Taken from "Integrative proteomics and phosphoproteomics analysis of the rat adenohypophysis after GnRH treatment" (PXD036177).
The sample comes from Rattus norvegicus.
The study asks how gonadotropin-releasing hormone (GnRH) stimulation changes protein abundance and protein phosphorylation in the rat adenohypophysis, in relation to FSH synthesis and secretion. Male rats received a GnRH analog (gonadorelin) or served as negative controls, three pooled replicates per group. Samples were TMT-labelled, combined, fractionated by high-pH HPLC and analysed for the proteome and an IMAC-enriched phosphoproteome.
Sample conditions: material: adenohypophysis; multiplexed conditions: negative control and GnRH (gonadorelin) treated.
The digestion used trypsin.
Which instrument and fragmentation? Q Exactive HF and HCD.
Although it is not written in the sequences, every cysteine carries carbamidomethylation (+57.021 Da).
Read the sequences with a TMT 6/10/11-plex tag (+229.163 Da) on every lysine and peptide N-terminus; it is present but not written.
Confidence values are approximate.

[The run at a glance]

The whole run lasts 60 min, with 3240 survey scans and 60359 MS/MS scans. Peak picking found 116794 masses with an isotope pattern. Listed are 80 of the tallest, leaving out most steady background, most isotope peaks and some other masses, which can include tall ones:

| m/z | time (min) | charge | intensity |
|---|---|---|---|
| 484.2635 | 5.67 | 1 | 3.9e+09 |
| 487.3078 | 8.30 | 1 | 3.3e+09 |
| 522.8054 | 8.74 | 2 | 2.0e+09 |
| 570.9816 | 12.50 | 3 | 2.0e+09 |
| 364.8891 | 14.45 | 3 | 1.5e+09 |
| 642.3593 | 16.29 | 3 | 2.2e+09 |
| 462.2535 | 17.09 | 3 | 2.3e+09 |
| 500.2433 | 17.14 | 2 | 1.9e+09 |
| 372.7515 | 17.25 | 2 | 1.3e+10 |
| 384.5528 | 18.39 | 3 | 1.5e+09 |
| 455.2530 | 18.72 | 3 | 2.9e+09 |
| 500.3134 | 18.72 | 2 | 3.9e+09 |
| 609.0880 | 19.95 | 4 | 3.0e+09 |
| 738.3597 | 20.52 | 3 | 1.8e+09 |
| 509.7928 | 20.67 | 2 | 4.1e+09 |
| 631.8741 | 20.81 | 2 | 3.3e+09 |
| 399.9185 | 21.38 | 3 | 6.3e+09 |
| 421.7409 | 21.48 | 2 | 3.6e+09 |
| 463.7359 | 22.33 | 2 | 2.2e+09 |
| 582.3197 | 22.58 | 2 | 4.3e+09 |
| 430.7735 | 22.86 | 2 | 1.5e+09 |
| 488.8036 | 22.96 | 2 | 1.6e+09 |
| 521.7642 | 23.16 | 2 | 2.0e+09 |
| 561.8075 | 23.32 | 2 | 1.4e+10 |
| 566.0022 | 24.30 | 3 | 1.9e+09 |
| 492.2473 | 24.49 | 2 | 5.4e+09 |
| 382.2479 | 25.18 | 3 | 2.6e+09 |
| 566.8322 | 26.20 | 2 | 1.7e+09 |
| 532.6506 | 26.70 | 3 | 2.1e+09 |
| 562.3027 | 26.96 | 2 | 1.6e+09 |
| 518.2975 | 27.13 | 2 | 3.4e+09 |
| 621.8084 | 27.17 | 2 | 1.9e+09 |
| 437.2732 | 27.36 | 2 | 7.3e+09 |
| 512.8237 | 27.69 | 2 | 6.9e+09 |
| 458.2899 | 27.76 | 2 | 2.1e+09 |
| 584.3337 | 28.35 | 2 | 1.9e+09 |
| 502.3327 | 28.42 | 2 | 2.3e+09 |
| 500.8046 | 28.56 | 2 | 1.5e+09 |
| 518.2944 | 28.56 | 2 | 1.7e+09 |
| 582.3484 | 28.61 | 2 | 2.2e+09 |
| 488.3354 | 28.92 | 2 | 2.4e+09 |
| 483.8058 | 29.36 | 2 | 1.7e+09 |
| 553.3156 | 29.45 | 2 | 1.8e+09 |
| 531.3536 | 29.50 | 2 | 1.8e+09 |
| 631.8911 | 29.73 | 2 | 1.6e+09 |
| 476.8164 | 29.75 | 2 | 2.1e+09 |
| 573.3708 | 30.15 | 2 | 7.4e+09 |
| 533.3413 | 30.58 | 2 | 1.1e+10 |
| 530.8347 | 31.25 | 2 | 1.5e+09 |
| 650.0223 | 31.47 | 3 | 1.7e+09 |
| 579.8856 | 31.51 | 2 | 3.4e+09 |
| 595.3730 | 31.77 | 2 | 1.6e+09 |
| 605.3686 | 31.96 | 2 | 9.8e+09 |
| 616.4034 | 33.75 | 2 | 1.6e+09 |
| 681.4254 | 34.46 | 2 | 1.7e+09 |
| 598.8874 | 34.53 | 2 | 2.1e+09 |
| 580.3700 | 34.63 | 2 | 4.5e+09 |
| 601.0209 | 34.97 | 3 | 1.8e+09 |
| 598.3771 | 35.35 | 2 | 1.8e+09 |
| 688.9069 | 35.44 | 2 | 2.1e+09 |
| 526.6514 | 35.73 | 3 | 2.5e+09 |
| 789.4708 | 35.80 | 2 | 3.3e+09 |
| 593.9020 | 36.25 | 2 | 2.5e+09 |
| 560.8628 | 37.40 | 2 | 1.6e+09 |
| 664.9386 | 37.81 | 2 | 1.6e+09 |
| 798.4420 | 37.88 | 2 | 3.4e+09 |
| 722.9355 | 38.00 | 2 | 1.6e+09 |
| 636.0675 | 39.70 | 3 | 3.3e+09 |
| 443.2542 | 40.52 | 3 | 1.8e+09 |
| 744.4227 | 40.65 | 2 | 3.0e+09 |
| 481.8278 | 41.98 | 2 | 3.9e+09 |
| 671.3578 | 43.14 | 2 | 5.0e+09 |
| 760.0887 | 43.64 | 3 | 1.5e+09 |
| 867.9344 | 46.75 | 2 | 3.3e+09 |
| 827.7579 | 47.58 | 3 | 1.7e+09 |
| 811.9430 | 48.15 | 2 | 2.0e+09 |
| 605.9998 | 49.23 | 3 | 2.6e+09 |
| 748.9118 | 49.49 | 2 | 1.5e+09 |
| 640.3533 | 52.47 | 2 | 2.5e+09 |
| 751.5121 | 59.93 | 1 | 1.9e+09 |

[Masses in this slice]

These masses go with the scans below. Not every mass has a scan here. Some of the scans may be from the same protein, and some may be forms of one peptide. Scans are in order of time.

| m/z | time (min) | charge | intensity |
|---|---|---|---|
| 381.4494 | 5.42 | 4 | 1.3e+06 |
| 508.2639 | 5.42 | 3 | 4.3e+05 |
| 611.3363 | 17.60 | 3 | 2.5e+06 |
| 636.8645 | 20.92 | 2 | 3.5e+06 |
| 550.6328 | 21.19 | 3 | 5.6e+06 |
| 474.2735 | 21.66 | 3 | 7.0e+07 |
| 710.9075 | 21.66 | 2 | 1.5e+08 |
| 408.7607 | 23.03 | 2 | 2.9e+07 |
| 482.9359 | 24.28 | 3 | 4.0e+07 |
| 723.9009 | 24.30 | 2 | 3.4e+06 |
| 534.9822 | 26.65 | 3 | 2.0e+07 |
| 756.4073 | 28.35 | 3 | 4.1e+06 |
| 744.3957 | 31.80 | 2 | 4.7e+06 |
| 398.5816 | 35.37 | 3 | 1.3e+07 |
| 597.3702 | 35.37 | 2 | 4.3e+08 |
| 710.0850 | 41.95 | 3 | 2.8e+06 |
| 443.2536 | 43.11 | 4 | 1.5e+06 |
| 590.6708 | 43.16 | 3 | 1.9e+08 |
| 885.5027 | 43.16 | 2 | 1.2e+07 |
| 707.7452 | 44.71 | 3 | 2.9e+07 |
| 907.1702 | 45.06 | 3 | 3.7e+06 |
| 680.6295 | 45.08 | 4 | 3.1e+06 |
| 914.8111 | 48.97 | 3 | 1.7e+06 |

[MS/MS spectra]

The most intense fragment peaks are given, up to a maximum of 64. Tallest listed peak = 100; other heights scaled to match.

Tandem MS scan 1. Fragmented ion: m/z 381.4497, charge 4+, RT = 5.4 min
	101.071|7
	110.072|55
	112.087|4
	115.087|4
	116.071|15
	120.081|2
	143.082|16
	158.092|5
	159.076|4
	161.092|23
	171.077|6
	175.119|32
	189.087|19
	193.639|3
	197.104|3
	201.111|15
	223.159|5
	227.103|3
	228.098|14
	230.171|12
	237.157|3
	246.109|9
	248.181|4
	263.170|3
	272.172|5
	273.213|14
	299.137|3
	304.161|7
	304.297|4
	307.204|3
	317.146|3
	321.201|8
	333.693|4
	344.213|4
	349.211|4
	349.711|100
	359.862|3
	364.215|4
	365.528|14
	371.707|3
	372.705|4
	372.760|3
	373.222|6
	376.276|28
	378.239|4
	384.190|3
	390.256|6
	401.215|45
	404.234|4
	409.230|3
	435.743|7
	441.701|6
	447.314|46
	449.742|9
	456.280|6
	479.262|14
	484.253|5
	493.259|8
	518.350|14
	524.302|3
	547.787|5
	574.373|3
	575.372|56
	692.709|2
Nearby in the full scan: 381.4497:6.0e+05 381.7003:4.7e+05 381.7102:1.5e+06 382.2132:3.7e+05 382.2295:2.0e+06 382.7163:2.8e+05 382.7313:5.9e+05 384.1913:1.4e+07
Explained peaks: 110.072 = immonium H, 401.215 = y3, 175.119 = y1, 201.111 = y3 2+, 230.171 = whole tag, 449.742 = b6 2+, 493.259 = b7 2+, 321.201 = b4 2+, 304.161 = y2, 456.280 = b2-NH3, 441.701 = y7 2+, 158.092 = y1-NH3, 484.253 = b7-H2O 2+, 112.087 = immonium R-NH3, 384.190 = y3-NH3, 193.639 = b1 2+, 237.157 = b2 2+
Top hit: RSPAPCSHPER - high
Protein: HIRA interacting protein 3 (Hirip3, E9PSX7)

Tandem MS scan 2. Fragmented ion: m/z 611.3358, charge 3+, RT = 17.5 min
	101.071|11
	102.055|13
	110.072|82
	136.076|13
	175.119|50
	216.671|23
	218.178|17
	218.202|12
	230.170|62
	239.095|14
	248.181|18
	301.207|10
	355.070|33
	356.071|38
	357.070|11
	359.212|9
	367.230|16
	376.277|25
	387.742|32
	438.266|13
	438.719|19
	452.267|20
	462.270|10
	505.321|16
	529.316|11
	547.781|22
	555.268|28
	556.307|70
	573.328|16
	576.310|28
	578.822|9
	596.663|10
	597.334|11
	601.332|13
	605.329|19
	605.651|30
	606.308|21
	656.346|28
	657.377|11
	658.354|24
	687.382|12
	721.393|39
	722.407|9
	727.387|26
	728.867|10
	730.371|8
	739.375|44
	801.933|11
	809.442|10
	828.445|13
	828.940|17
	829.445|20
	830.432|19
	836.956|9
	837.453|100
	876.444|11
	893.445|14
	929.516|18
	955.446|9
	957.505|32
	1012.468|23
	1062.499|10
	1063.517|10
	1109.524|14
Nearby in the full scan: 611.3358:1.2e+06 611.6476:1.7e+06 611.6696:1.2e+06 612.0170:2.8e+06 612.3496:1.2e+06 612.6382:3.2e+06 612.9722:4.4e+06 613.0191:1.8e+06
Explained peaks: 556.307 = b10 2+, 230.170 = whole tag, 721.393 = y4, 376.277 = y1, 605.329 = precursor-H2O 3+, 505.321 = y2, 893.445 = y6, 102.055 = immonium E, 728.867 = b13 2+, 301.207 = b1, 809.442 = b7-NH3
Top hit: AGRPTGGLGDSEEK - fairly high
Protein: HIRA interacting protein 3 (Hirip3, E9PSX7)

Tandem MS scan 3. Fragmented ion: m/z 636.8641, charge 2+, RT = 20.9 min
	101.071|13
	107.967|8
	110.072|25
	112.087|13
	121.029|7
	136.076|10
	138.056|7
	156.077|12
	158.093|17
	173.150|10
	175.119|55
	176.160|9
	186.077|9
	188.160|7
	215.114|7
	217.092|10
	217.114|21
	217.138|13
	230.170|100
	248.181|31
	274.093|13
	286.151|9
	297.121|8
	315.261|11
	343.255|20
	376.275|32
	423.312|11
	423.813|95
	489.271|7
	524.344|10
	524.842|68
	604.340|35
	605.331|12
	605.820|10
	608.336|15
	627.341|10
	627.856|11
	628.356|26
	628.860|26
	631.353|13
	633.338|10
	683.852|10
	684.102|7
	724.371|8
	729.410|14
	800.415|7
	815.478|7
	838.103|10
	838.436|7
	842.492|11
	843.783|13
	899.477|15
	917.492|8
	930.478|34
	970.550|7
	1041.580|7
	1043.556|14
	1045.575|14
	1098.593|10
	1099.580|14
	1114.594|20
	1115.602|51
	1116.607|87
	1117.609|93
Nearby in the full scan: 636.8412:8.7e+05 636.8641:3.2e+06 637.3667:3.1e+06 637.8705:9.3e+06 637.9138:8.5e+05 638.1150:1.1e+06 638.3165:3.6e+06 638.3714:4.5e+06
Explained peaks: 230.170 = whole tag, 175.119 = y1, 930.478 = y9, 628.860 = precursor-NH3 2+ iso1, 628.356 = precursor-NH3 2+, 343.255 = b1, 158.093 = y1-NH3, 729.410 = b5, 631.353 = y6, 112.087 = immonium R-NH3, 101.071 = immonium Q, 315.261 = a1, 627.856 = precursor-H2O 2+, 842.492 = b6, 286.151 = y3-NH3, 970.550 = b7, 215.114 = y2-NH3
Top hit: LGNQSLQAGR - high
Protein: Ras-related protein Rab-31 (Rab31, Q6GQP4)

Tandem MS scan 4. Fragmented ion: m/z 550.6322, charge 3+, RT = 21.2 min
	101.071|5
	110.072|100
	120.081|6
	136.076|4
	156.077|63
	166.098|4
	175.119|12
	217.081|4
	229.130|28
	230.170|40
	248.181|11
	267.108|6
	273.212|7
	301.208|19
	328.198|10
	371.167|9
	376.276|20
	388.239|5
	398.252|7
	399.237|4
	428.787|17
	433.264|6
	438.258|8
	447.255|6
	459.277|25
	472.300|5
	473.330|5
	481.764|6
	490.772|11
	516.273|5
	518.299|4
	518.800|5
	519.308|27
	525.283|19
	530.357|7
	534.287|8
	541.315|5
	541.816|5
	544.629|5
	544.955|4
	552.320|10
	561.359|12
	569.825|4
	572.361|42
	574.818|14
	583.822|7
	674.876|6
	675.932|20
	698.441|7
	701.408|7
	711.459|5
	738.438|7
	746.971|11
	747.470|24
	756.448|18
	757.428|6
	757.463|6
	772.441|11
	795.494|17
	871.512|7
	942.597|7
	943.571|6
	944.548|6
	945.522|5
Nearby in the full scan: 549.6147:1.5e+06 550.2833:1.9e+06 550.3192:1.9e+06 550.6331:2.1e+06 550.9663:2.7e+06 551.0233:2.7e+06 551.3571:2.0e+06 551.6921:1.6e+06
Explained peaks: 110.072 = immonium H, 156.077 = y1, 572.361 = b4, 230.170 = whole tag, 459.277 = b3, 525.283 = b9-H2O 2+, 756.448 = b6, 574.818 = b10-H2O 2+, 490.772 = b8 2+, 371.167 = y3, 534.287 = b9 2+, 738.438 = b6-H2O, 583.822 = b10 2+, 267.108 = y2-NH3, 447.255 = b7 2+, 481.764 = b8-H2O 2+, 674.876 = b12-H2O 2+, 388.239 = b2, 544.629 = precursor-H2O 3+, 101.071 = immonium Q, 544.955 = precursor-NH3 3+
Top hit: SAALPSHSSVISQH - high
Protein: Alpha-ketoglutarate dehydrogenase subunit 4 (Kgd4, A0A8I6GIV1)

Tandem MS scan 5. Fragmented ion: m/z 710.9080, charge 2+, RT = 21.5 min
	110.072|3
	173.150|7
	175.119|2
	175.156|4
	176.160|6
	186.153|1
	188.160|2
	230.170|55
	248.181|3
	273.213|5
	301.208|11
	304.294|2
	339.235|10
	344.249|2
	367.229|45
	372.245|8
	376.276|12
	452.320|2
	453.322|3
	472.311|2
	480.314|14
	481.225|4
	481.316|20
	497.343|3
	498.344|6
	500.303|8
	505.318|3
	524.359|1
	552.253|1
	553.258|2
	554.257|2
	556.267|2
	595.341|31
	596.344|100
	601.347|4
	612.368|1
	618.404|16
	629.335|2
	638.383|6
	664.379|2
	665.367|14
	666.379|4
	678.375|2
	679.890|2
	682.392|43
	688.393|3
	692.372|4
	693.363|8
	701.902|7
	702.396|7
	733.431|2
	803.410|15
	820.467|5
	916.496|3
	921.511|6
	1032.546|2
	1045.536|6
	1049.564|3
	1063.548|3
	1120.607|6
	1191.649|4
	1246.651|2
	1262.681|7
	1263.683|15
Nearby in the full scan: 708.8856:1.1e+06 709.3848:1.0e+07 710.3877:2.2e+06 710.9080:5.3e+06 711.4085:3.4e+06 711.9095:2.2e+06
Explained peaks: 230.170 = whole tag, 618.404 = y3, 803.410 = b6, 376.276 = y1, 301.208 = b1, 500.303 = b3, 372.245 = b2, 702.396 = precursor-NH3 2+, 701.902 = precursor-H2O 2+, 1120.607 = y8, 1045.536 = b8, 921.511 = y6, 820.467 = y5, 273.213 = a1, 601.347 = b4, 1049.564 = y7, 505.318 = y2, 916.496 = b7, 733.431 = y4, 344.249 = a2, 472.311 = a3, 1032.546 = y7-NH3
Top hit: AAQTSDLEK - high
Protein: Transaldolase (Taldo1, Q9EQS0)

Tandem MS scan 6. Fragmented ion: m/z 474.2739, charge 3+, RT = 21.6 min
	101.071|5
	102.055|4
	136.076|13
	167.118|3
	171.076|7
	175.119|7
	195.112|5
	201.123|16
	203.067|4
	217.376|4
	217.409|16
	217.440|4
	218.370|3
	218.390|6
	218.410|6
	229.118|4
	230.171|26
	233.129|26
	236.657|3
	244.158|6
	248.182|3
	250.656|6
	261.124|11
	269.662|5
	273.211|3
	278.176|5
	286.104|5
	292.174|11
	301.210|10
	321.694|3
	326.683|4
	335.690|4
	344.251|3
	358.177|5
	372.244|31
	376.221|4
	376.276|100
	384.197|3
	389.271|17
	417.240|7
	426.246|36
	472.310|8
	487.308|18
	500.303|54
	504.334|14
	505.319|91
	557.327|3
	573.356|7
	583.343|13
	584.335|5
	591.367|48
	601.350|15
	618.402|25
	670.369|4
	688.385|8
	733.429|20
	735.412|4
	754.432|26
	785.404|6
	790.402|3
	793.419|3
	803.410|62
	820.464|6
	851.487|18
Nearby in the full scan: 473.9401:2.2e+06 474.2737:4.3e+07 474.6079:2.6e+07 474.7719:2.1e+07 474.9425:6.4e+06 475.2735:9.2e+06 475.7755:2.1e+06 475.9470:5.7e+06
Same neutral mass as scan 5, in a different charge state and at about the same time. Shared peaks include scan 5's b3, b4, b6, y1, y2, y3, y4 and y5.
Explained peaks: 376.276 = y1, 505.319 = y2, 803.410 = b6, 500.303 = b3, 372.244 = b2, 230.171 = whole tag, 618.402 = y3, 733.429 = y4, 487.308 = y2-H2O, 201.123 = internal DL-CO, 601.350 = b4, 583.343 = b4-H2O, 301.210 = b1, 472.310 = a3, 688.385 = b5, 573.356 = a4, 820.464 = y5, 244.158 = y2-H2O 2+, 785.404 = b6-H2O, 101.071 = immonium Q, 229.118 = internal DL, 102.055 = immonium E, 670.369 = b5-H2O, 203.067 = internal SD, 273.211 = a1, 344.251 = a2
Top hit: AAQTSDLEK - high
Protein: Transaldolase (Taldo1, Q9EQS0)

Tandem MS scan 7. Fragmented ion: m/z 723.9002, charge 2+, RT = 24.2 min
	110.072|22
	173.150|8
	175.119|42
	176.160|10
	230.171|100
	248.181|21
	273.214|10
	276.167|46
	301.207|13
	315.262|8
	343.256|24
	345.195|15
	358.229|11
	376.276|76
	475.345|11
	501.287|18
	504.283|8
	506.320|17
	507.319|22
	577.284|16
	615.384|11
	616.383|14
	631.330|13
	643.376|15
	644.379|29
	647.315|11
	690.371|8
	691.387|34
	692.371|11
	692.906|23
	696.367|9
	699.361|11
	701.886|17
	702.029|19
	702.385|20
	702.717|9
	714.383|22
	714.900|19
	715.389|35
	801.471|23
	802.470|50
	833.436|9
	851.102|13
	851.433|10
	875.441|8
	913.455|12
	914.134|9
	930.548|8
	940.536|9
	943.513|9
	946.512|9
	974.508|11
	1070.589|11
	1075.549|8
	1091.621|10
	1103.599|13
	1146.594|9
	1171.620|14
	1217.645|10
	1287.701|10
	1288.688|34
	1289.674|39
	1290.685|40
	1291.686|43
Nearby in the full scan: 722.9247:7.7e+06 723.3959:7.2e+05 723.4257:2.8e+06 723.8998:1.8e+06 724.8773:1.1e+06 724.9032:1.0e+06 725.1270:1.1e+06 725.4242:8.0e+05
Explained peaks: 230.171 = whole tag, 276.167 = y2, 175.119 = y1, 715.389 = precursor-NH3 2+, 110.072 = immonium H, 714.900 = precursor-H2O 2+, 501.287 = b3, 301.207 = b1, 273.214 = a1, 946.512 = y8, 1146.594 = y10, 1075.549 = y9
Top hit: AAEIYGVTHTR - high
Protein: Pre-mRNA-splicing factor SYF1 (Xab2, Q99PK0)

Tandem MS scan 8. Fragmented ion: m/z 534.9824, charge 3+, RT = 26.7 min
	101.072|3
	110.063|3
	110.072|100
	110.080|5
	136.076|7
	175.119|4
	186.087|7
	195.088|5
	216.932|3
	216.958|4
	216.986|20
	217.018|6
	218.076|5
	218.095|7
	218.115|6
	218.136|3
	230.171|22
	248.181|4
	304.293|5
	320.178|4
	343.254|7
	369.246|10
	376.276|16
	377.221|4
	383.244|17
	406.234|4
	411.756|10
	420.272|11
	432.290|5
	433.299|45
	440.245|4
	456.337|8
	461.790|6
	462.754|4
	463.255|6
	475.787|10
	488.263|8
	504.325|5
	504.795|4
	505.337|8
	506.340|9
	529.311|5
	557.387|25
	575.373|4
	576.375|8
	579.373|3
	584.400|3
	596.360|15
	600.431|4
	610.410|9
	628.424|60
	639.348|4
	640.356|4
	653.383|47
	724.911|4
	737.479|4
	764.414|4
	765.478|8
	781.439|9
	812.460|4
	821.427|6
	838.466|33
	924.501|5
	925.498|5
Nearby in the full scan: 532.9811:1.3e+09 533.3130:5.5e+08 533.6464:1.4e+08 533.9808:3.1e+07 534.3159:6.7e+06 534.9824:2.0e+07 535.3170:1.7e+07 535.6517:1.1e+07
Explained peaks: 110.072 = immonium H, 628.424 = b4, 653.383 = y4, 433.299 = y2, 838.466 = y6, 557.387 = b3, 230.171 = whole tag, 383.244 = b5 2+, 376.276 = y1, 596.360 = y3, 411.756 = b6 2+, 475.787 = b7 2+, 610.410 = b4-H2O, 781.439 = y5, 765.478 = b5, 456.337 = b2, 488.263 = y7 2+, 343.254 = b1, 186.087 = internal GQ, 136.076 = immonium Y, 821.427 = y6-NH3, 529.311 = precursor-NH3 3+, 195.088 = internal HG, 764.414 = y5-NH3, 600.431 = a4, 101.072 = immonium Q
Top hit: LLTAHGQGYGK - fairly high
Protein: Trafficking protein particle complex subunit 12 (Trappc12, D3ZE49)

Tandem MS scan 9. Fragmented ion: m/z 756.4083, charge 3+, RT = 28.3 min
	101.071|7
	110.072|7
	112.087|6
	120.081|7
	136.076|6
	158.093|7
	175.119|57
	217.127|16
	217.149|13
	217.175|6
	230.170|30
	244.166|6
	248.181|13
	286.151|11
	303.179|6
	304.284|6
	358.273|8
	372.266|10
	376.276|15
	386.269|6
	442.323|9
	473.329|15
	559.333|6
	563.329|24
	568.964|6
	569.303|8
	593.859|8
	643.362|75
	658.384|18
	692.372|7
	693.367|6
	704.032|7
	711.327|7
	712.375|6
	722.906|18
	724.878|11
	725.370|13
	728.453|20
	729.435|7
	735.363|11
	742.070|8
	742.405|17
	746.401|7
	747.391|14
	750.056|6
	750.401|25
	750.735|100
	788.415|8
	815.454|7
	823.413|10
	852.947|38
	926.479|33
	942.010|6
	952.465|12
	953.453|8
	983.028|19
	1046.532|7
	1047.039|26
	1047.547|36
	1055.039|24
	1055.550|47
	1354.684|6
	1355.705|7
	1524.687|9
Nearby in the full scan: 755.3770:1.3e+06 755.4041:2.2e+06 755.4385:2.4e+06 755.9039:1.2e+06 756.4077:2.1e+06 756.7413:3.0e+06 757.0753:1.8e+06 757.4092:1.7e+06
Explained peaks: 750.735 = precursor-NH3 3+, 175.119 = y1, 852.947 = b10 2+, 1047.547 = b13 2+ iso1, 926.479 = b11 2+, 230.170 = whole tag, 1047.039 = b13 2+, 750.401 = precursor-H2O 3+, 563.329 = y4, 983.028 = b12 2+, 722.906 = b8 2+, 658.384 = b7 2+, 952.465 = y7, 286.151 = y2-NH3, 823.413 = y6, 372.266 = b2 2+, 1524.687 = y12, 788.415 = b9 2+, 593.859 = b6 2+, 358.273 = a1, 120.081 = immonium F, 101.071 = immonium Q, 692.372 = y5, 158.093 = y1-NH3, 112.087 = immonium R-NH3, 386.269 = b1, 303.179 = y2
Top hit: RKPMSQEEMEFIQR - high
Protein: Alpha-ketoglutarate dehydrogenase subunit 4 (Kgd4, A0A8I6GIV1)

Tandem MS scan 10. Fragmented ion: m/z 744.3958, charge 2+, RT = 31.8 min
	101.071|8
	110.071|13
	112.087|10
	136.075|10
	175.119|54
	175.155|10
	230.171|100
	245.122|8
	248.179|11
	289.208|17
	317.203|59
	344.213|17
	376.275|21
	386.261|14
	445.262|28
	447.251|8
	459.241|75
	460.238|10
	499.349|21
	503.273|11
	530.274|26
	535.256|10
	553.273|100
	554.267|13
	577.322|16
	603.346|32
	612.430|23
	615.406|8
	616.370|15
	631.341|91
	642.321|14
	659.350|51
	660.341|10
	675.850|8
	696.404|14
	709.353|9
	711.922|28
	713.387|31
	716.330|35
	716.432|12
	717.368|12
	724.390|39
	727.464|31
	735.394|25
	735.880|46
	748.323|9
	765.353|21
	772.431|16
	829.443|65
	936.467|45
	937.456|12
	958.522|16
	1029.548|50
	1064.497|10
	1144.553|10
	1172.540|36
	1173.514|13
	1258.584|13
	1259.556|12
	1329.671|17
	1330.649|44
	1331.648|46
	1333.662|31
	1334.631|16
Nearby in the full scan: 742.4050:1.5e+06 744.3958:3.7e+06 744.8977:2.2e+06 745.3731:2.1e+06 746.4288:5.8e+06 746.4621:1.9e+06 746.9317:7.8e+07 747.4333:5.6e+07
Explained peaks: 230.171 = whole tag, 459.241 = b2, 829.443 = b5, 175.119 = y1, 659.350 = y6, 1029.548 = y9, 735.880 = precursor-NH3 2+, 530.274 = b3, 735.394 = precursor-H2O 2+, 344.213 = b1, 772.431 = y7, 958.522 = y8, 642.321 = y6-NH3, 112.087 = immonium R-NH3, 101.071 = immonium Q
Top hit: NDAWLPSQATR - high
Protein: Trafficking protein particle complex subunit 12 (Trappc12, D3ZE49)

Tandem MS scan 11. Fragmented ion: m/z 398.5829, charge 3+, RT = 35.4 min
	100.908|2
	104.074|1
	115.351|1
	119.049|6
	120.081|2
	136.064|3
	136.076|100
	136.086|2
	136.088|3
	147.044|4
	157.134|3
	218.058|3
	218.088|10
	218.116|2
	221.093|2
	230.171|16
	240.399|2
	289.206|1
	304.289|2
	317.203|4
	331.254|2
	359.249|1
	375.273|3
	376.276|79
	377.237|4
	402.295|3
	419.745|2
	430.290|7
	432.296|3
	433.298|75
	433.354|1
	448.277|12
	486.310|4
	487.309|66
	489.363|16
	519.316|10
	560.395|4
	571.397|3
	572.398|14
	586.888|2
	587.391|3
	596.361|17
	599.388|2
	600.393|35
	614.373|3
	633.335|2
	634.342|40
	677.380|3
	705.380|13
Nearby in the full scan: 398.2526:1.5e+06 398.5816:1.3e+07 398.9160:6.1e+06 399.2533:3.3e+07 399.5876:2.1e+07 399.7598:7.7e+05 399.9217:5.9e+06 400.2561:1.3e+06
Explained peaks: 376.276 = y1, 634.342 = b4, 230.171 = whole tag, 489.363 = y2, 705.380 = b5, 448.277 = b2, 519.316 = b3, 560.395 = y3, 377.237 = b1, 677.380 = a5, 120.081 = immonium F, 359.249 = y1-NH3
Top hit: FAADAIK - high
Protein: Transaldolase (Taldo1, Q9EQS0)

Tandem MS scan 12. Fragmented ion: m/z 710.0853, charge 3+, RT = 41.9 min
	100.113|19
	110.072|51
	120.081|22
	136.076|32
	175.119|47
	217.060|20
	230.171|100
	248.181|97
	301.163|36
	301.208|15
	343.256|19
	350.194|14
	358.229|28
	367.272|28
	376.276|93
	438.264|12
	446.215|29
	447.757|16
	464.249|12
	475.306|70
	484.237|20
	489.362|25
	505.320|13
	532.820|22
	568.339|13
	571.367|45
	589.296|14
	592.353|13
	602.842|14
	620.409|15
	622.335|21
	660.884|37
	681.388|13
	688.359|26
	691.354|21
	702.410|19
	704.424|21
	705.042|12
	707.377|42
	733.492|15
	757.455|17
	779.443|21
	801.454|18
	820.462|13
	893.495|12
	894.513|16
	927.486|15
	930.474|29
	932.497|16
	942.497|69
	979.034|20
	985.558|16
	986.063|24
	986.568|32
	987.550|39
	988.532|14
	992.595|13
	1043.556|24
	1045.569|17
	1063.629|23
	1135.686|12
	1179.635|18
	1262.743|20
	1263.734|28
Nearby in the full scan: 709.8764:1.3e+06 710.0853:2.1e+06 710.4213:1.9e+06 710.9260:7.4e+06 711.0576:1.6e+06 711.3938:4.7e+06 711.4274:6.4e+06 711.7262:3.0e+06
Explained peaks: 230.171 = whole tag, 376.276 = y1, 475.306 = y4 2+, 110.072 = immonium H, 571.367 = b3, 367.272 = y2 2+, 532.820 = y5 2+, 779.443 = y9 2+, 343.256 = b1, 1179.635 = b8, 757.455 = b4, 447.757 = b5 2+, 894.513 = b5, 568.339 = y6 2+, 1135.686 = y6, 893.495 = y11 2+
Top hit: ILDWHVAN[+0.9840]TDKK - high
Protein: Transaldolase (Taldo1, Q9EQS0)

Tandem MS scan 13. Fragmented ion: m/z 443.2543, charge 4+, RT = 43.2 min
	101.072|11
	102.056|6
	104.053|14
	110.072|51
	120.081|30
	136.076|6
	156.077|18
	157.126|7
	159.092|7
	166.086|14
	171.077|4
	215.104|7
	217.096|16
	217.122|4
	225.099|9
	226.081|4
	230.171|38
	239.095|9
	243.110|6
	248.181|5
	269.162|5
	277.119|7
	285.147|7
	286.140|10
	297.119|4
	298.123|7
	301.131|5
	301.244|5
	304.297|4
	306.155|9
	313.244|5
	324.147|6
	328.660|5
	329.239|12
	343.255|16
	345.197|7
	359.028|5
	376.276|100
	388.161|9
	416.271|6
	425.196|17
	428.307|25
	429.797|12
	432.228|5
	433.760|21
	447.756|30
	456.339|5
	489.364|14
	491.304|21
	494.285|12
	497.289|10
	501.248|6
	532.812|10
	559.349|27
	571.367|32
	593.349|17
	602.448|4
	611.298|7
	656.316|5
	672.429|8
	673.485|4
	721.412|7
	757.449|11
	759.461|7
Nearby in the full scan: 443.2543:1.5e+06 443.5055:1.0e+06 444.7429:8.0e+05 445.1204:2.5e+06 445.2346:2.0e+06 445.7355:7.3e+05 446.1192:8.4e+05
Against scan 12, this peptide measures about 358.25 Da lighter. Shared peaks include that scan's b1, b3, b4, b5 2+ and y1.
Explained peaks: 376.276 = y1, 110.072 = immonium H, 230.171 = whole tag, 571.367 = b3, 447.756 = b5 2+, 491.304 = y2, 343.255 = b1, 757.449 = b4, 532.812 = b7 2+, 497.289 = b6 2+, 159.092 = immonium W, 456.339 = b2
Top hit: ILDWHVANTDK - high
Protein: Transaldolase (Taldo1, Q9EQS0)

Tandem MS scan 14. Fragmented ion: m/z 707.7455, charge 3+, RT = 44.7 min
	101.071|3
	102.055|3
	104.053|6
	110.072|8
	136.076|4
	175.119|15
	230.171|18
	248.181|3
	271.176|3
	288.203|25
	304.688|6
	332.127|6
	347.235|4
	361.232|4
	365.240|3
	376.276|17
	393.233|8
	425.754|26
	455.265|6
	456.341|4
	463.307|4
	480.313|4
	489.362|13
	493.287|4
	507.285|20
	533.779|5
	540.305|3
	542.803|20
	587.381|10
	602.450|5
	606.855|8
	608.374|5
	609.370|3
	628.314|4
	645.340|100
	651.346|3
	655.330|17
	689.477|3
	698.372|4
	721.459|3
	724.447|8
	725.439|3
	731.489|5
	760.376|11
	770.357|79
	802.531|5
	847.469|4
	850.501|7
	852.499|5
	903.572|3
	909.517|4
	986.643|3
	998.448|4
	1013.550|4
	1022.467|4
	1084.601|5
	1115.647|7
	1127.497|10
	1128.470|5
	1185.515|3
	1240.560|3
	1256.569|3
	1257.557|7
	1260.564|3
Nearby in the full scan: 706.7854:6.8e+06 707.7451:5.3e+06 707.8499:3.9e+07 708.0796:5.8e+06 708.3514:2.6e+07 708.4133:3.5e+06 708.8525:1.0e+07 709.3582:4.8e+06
Explained peaks: 230.171 = whole tag, 376.276 = y1, 489.362 = y2, 587.381 = b3, 606.855 = y9 2+, 110.072 = immonium H, 724.447 = b4, 1115.647 = y8, 104.053 = immonium M, 455.265 = b6 2+, 802.531 = y5, 602.450 = y3, 731.489 = y4, 852.499 = b5, 456.341 = b2, 909.517 = b6, 102.055 = immonium E, 903.572 = y6, 101.071 = immonium Q, 651.346 = b10-H2O 2+
Top hit: LLMHQGPPDTAELIK - high
Protein: Alpha-ketoglutarate dehydrogenase subunit 4 (Kgd4, A0A8I6GIV1)

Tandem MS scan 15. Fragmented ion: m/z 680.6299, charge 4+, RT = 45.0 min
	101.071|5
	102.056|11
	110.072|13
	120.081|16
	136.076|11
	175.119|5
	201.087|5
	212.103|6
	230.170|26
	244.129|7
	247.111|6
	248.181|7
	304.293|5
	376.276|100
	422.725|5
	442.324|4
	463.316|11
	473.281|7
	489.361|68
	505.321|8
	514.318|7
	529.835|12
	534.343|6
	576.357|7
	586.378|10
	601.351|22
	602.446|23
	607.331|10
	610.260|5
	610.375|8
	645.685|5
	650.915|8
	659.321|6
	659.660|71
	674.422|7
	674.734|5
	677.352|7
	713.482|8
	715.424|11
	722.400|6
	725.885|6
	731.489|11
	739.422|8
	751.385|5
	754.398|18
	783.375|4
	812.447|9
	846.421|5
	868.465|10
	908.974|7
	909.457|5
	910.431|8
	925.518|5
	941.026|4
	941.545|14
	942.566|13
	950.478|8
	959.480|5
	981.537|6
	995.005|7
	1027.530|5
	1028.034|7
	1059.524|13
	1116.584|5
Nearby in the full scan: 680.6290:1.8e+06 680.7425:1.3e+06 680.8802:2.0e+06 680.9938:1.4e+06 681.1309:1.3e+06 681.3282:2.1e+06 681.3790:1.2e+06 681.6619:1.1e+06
Compared with scan 14, the neutral mass is about 598.28 Da heavier. Recurring here: scan 14's y1, y2, y3 and y4. Moved by the same mass, divided by the ion's charge: scan 14's b6 2+ to 754.398 (b12 2+ here).
Explained peaks: 376.276 = y1, 489.361 = y2, 230.170 = whole tag, 602.446 = y3, 601.351 = b4, 754.398 = b12 2+, 110.072 = immonium H, 1059.524 = b18 2+, 731.489 = y4, 102.056 = immonium E, 812.447 = b6, 713.482 = y4-H2O, 950.478 = b16-H2O 2+, 908.974 = b15 2+, 514.318 = b3, 995.005 = b17 2+, 725.885 = b11 2+, 212.103 = internal PN, 201.087 = internal AE, 959.480 = b16 2+, 925.518 = b7, 101.071 = immonium Q
Top hit: GNLSPNLLM[+15.9949]HQGPPDTAELIK - high
Protein: Alpha-ketoglutarate dehydrogenase subunit 4 (Kgd4, A0A8I6GIV1)

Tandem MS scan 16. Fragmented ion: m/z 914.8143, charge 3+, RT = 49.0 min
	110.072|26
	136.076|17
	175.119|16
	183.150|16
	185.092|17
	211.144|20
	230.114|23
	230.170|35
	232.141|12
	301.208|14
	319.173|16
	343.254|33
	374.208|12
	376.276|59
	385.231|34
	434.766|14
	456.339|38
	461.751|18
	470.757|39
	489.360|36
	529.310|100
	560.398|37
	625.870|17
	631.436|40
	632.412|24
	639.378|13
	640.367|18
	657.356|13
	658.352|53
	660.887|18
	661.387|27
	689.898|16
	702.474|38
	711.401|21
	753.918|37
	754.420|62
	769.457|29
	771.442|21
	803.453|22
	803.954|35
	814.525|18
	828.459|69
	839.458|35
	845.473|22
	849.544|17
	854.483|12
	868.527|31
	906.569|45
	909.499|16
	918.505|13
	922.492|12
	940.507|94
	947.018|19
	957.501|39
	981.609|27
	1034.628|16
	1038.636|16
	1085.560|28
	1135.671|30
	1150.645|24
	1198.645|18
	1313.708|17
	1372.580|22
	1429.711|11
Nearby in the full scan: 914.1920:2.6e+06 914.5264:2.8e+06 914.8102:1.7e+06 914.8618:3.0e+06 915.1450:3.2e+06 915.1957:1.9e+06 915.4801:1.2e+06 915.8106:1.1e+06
Explained peaks: 529.310 = y5, 940.507 = b8, 828.459 = y8, 658.352 = y6, 957.501 = y9, 230.170 = whole tag, 839.458 = b7, 1085.560 = y10, 1150.645 = b10, 711.401 = b6, 771.442 = y7, 640.367 = b5, 1198.645 = y11, 136.076 = immonium Y, 1313.708 = b11, 319.173 = y3, 175.119 = y1, 301.208 = b1, 374.208 = internal PLY, 922.492 = b8-H2O, 232.141 = y2, 1429.711 = y13
Top hit: APQGGAQTPLYCALQEGIEPLSGR - high
Protein: Dehydrogenase/reductase 13 (Dhrs13, A0ABK0LED0)

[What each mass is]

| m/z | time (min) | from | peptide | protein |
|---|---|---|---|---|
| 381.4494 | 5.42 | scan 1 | RSPAPCSHPER | Hirip3 |
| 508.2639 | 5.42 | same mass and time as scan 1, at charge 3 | RSPAPCSHPER | Hirip3 |
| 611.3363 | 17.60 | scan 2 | AGRPTGGLGDSEEK | Hirip3 |
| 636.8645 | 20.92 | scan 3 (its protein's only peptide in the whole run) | LGNQSLQAGR | Rab31 (rests on one peptide) |
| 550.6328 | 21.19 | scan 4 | SAALPSHSSVISQH | Kgd4 |
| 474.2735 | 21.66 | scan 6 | AAQTSDLEK | Taldo1 |
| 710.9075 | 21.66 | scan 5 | AAQTSDLEK | Taldo1 |
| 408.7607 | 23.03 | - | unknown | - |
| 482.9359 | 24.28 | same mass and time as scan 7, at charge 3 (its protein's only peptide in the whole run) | AAEIYGVTHTR | Xab2 (rests on one peptide) |
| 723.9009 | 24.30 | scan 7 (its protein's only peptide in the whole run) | AAEIYGVTHTR | Xab2 (rests on one peptide) |
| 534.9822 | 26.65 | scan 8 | LLTAHGQGYGK | Trappc12 |
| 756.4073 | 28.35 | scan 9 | RKPMSQEEMEFIQR | Kgd4 |
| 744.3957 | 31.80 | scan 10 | NDAWLPSQATR | Trappc12 |
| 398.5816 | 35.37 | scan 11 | FAADAIK | Taldo1 |
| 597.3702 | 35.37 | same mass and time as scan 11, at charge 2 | FAADAIK | Taldo1 |
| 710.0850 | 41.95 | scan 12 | ILDWHVAN[+0.9840]TDKK | Taldo1 |
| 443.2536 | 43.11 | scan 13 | ILDWHVANTDK | Taldo1 |
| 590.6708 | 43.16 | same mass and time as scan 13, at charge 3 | ILDWHVANTDK | Taldo1 |
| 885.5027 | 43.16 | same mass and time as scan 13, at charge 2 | ILDWHVANTDK | Taldo1 |
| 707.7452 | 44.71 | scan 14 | LLMHQGPPDTAELIK | Kgd4 |
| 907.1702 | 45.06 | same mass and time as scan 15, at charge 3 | GNLSPNLLM[+15.9949]HQGPPDTAELIK | Kgd4 |
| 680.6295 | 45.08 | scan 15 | GNLSPNLLM[+15.9949]HQGPPDTAELIK | Kgd4 |
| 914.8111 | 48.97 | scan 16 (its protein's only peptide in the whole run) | APQGGAQTPLYCALQEGIEPLSGR | Dhrs13 (rests on one peptide) |

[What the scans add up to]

- Scans 1 and 2: 2 peptides of HIRA interacting protein 3 (Hirip3, E9PSX7). These scans cover residues 79-89 and 275-288 of its 548 residues.
- Scans 4, 9, 14 and 15: 4 peptides of Alpha-ketoglutarate dehydrogenase subunit 4 (Kgd4, A0A8I6GIV1). These scans cover residues 109-122, 125-145 and 153-166 of its 170 residues.
- Scans 5, 6, 11, 12 and 13: 4 peptides of Transaldolase (Taldo1, Q9EQS0). These scans cover residues 193-204, 278-286 and 315-321 of its 337 residues.
- Scans 8 and 10: 2 peptides of Trafficking protein particle complex subunit 12 (Trappc12, D3ZE49). These scans cover residues 369-379 and 465-475 of its 798 residues.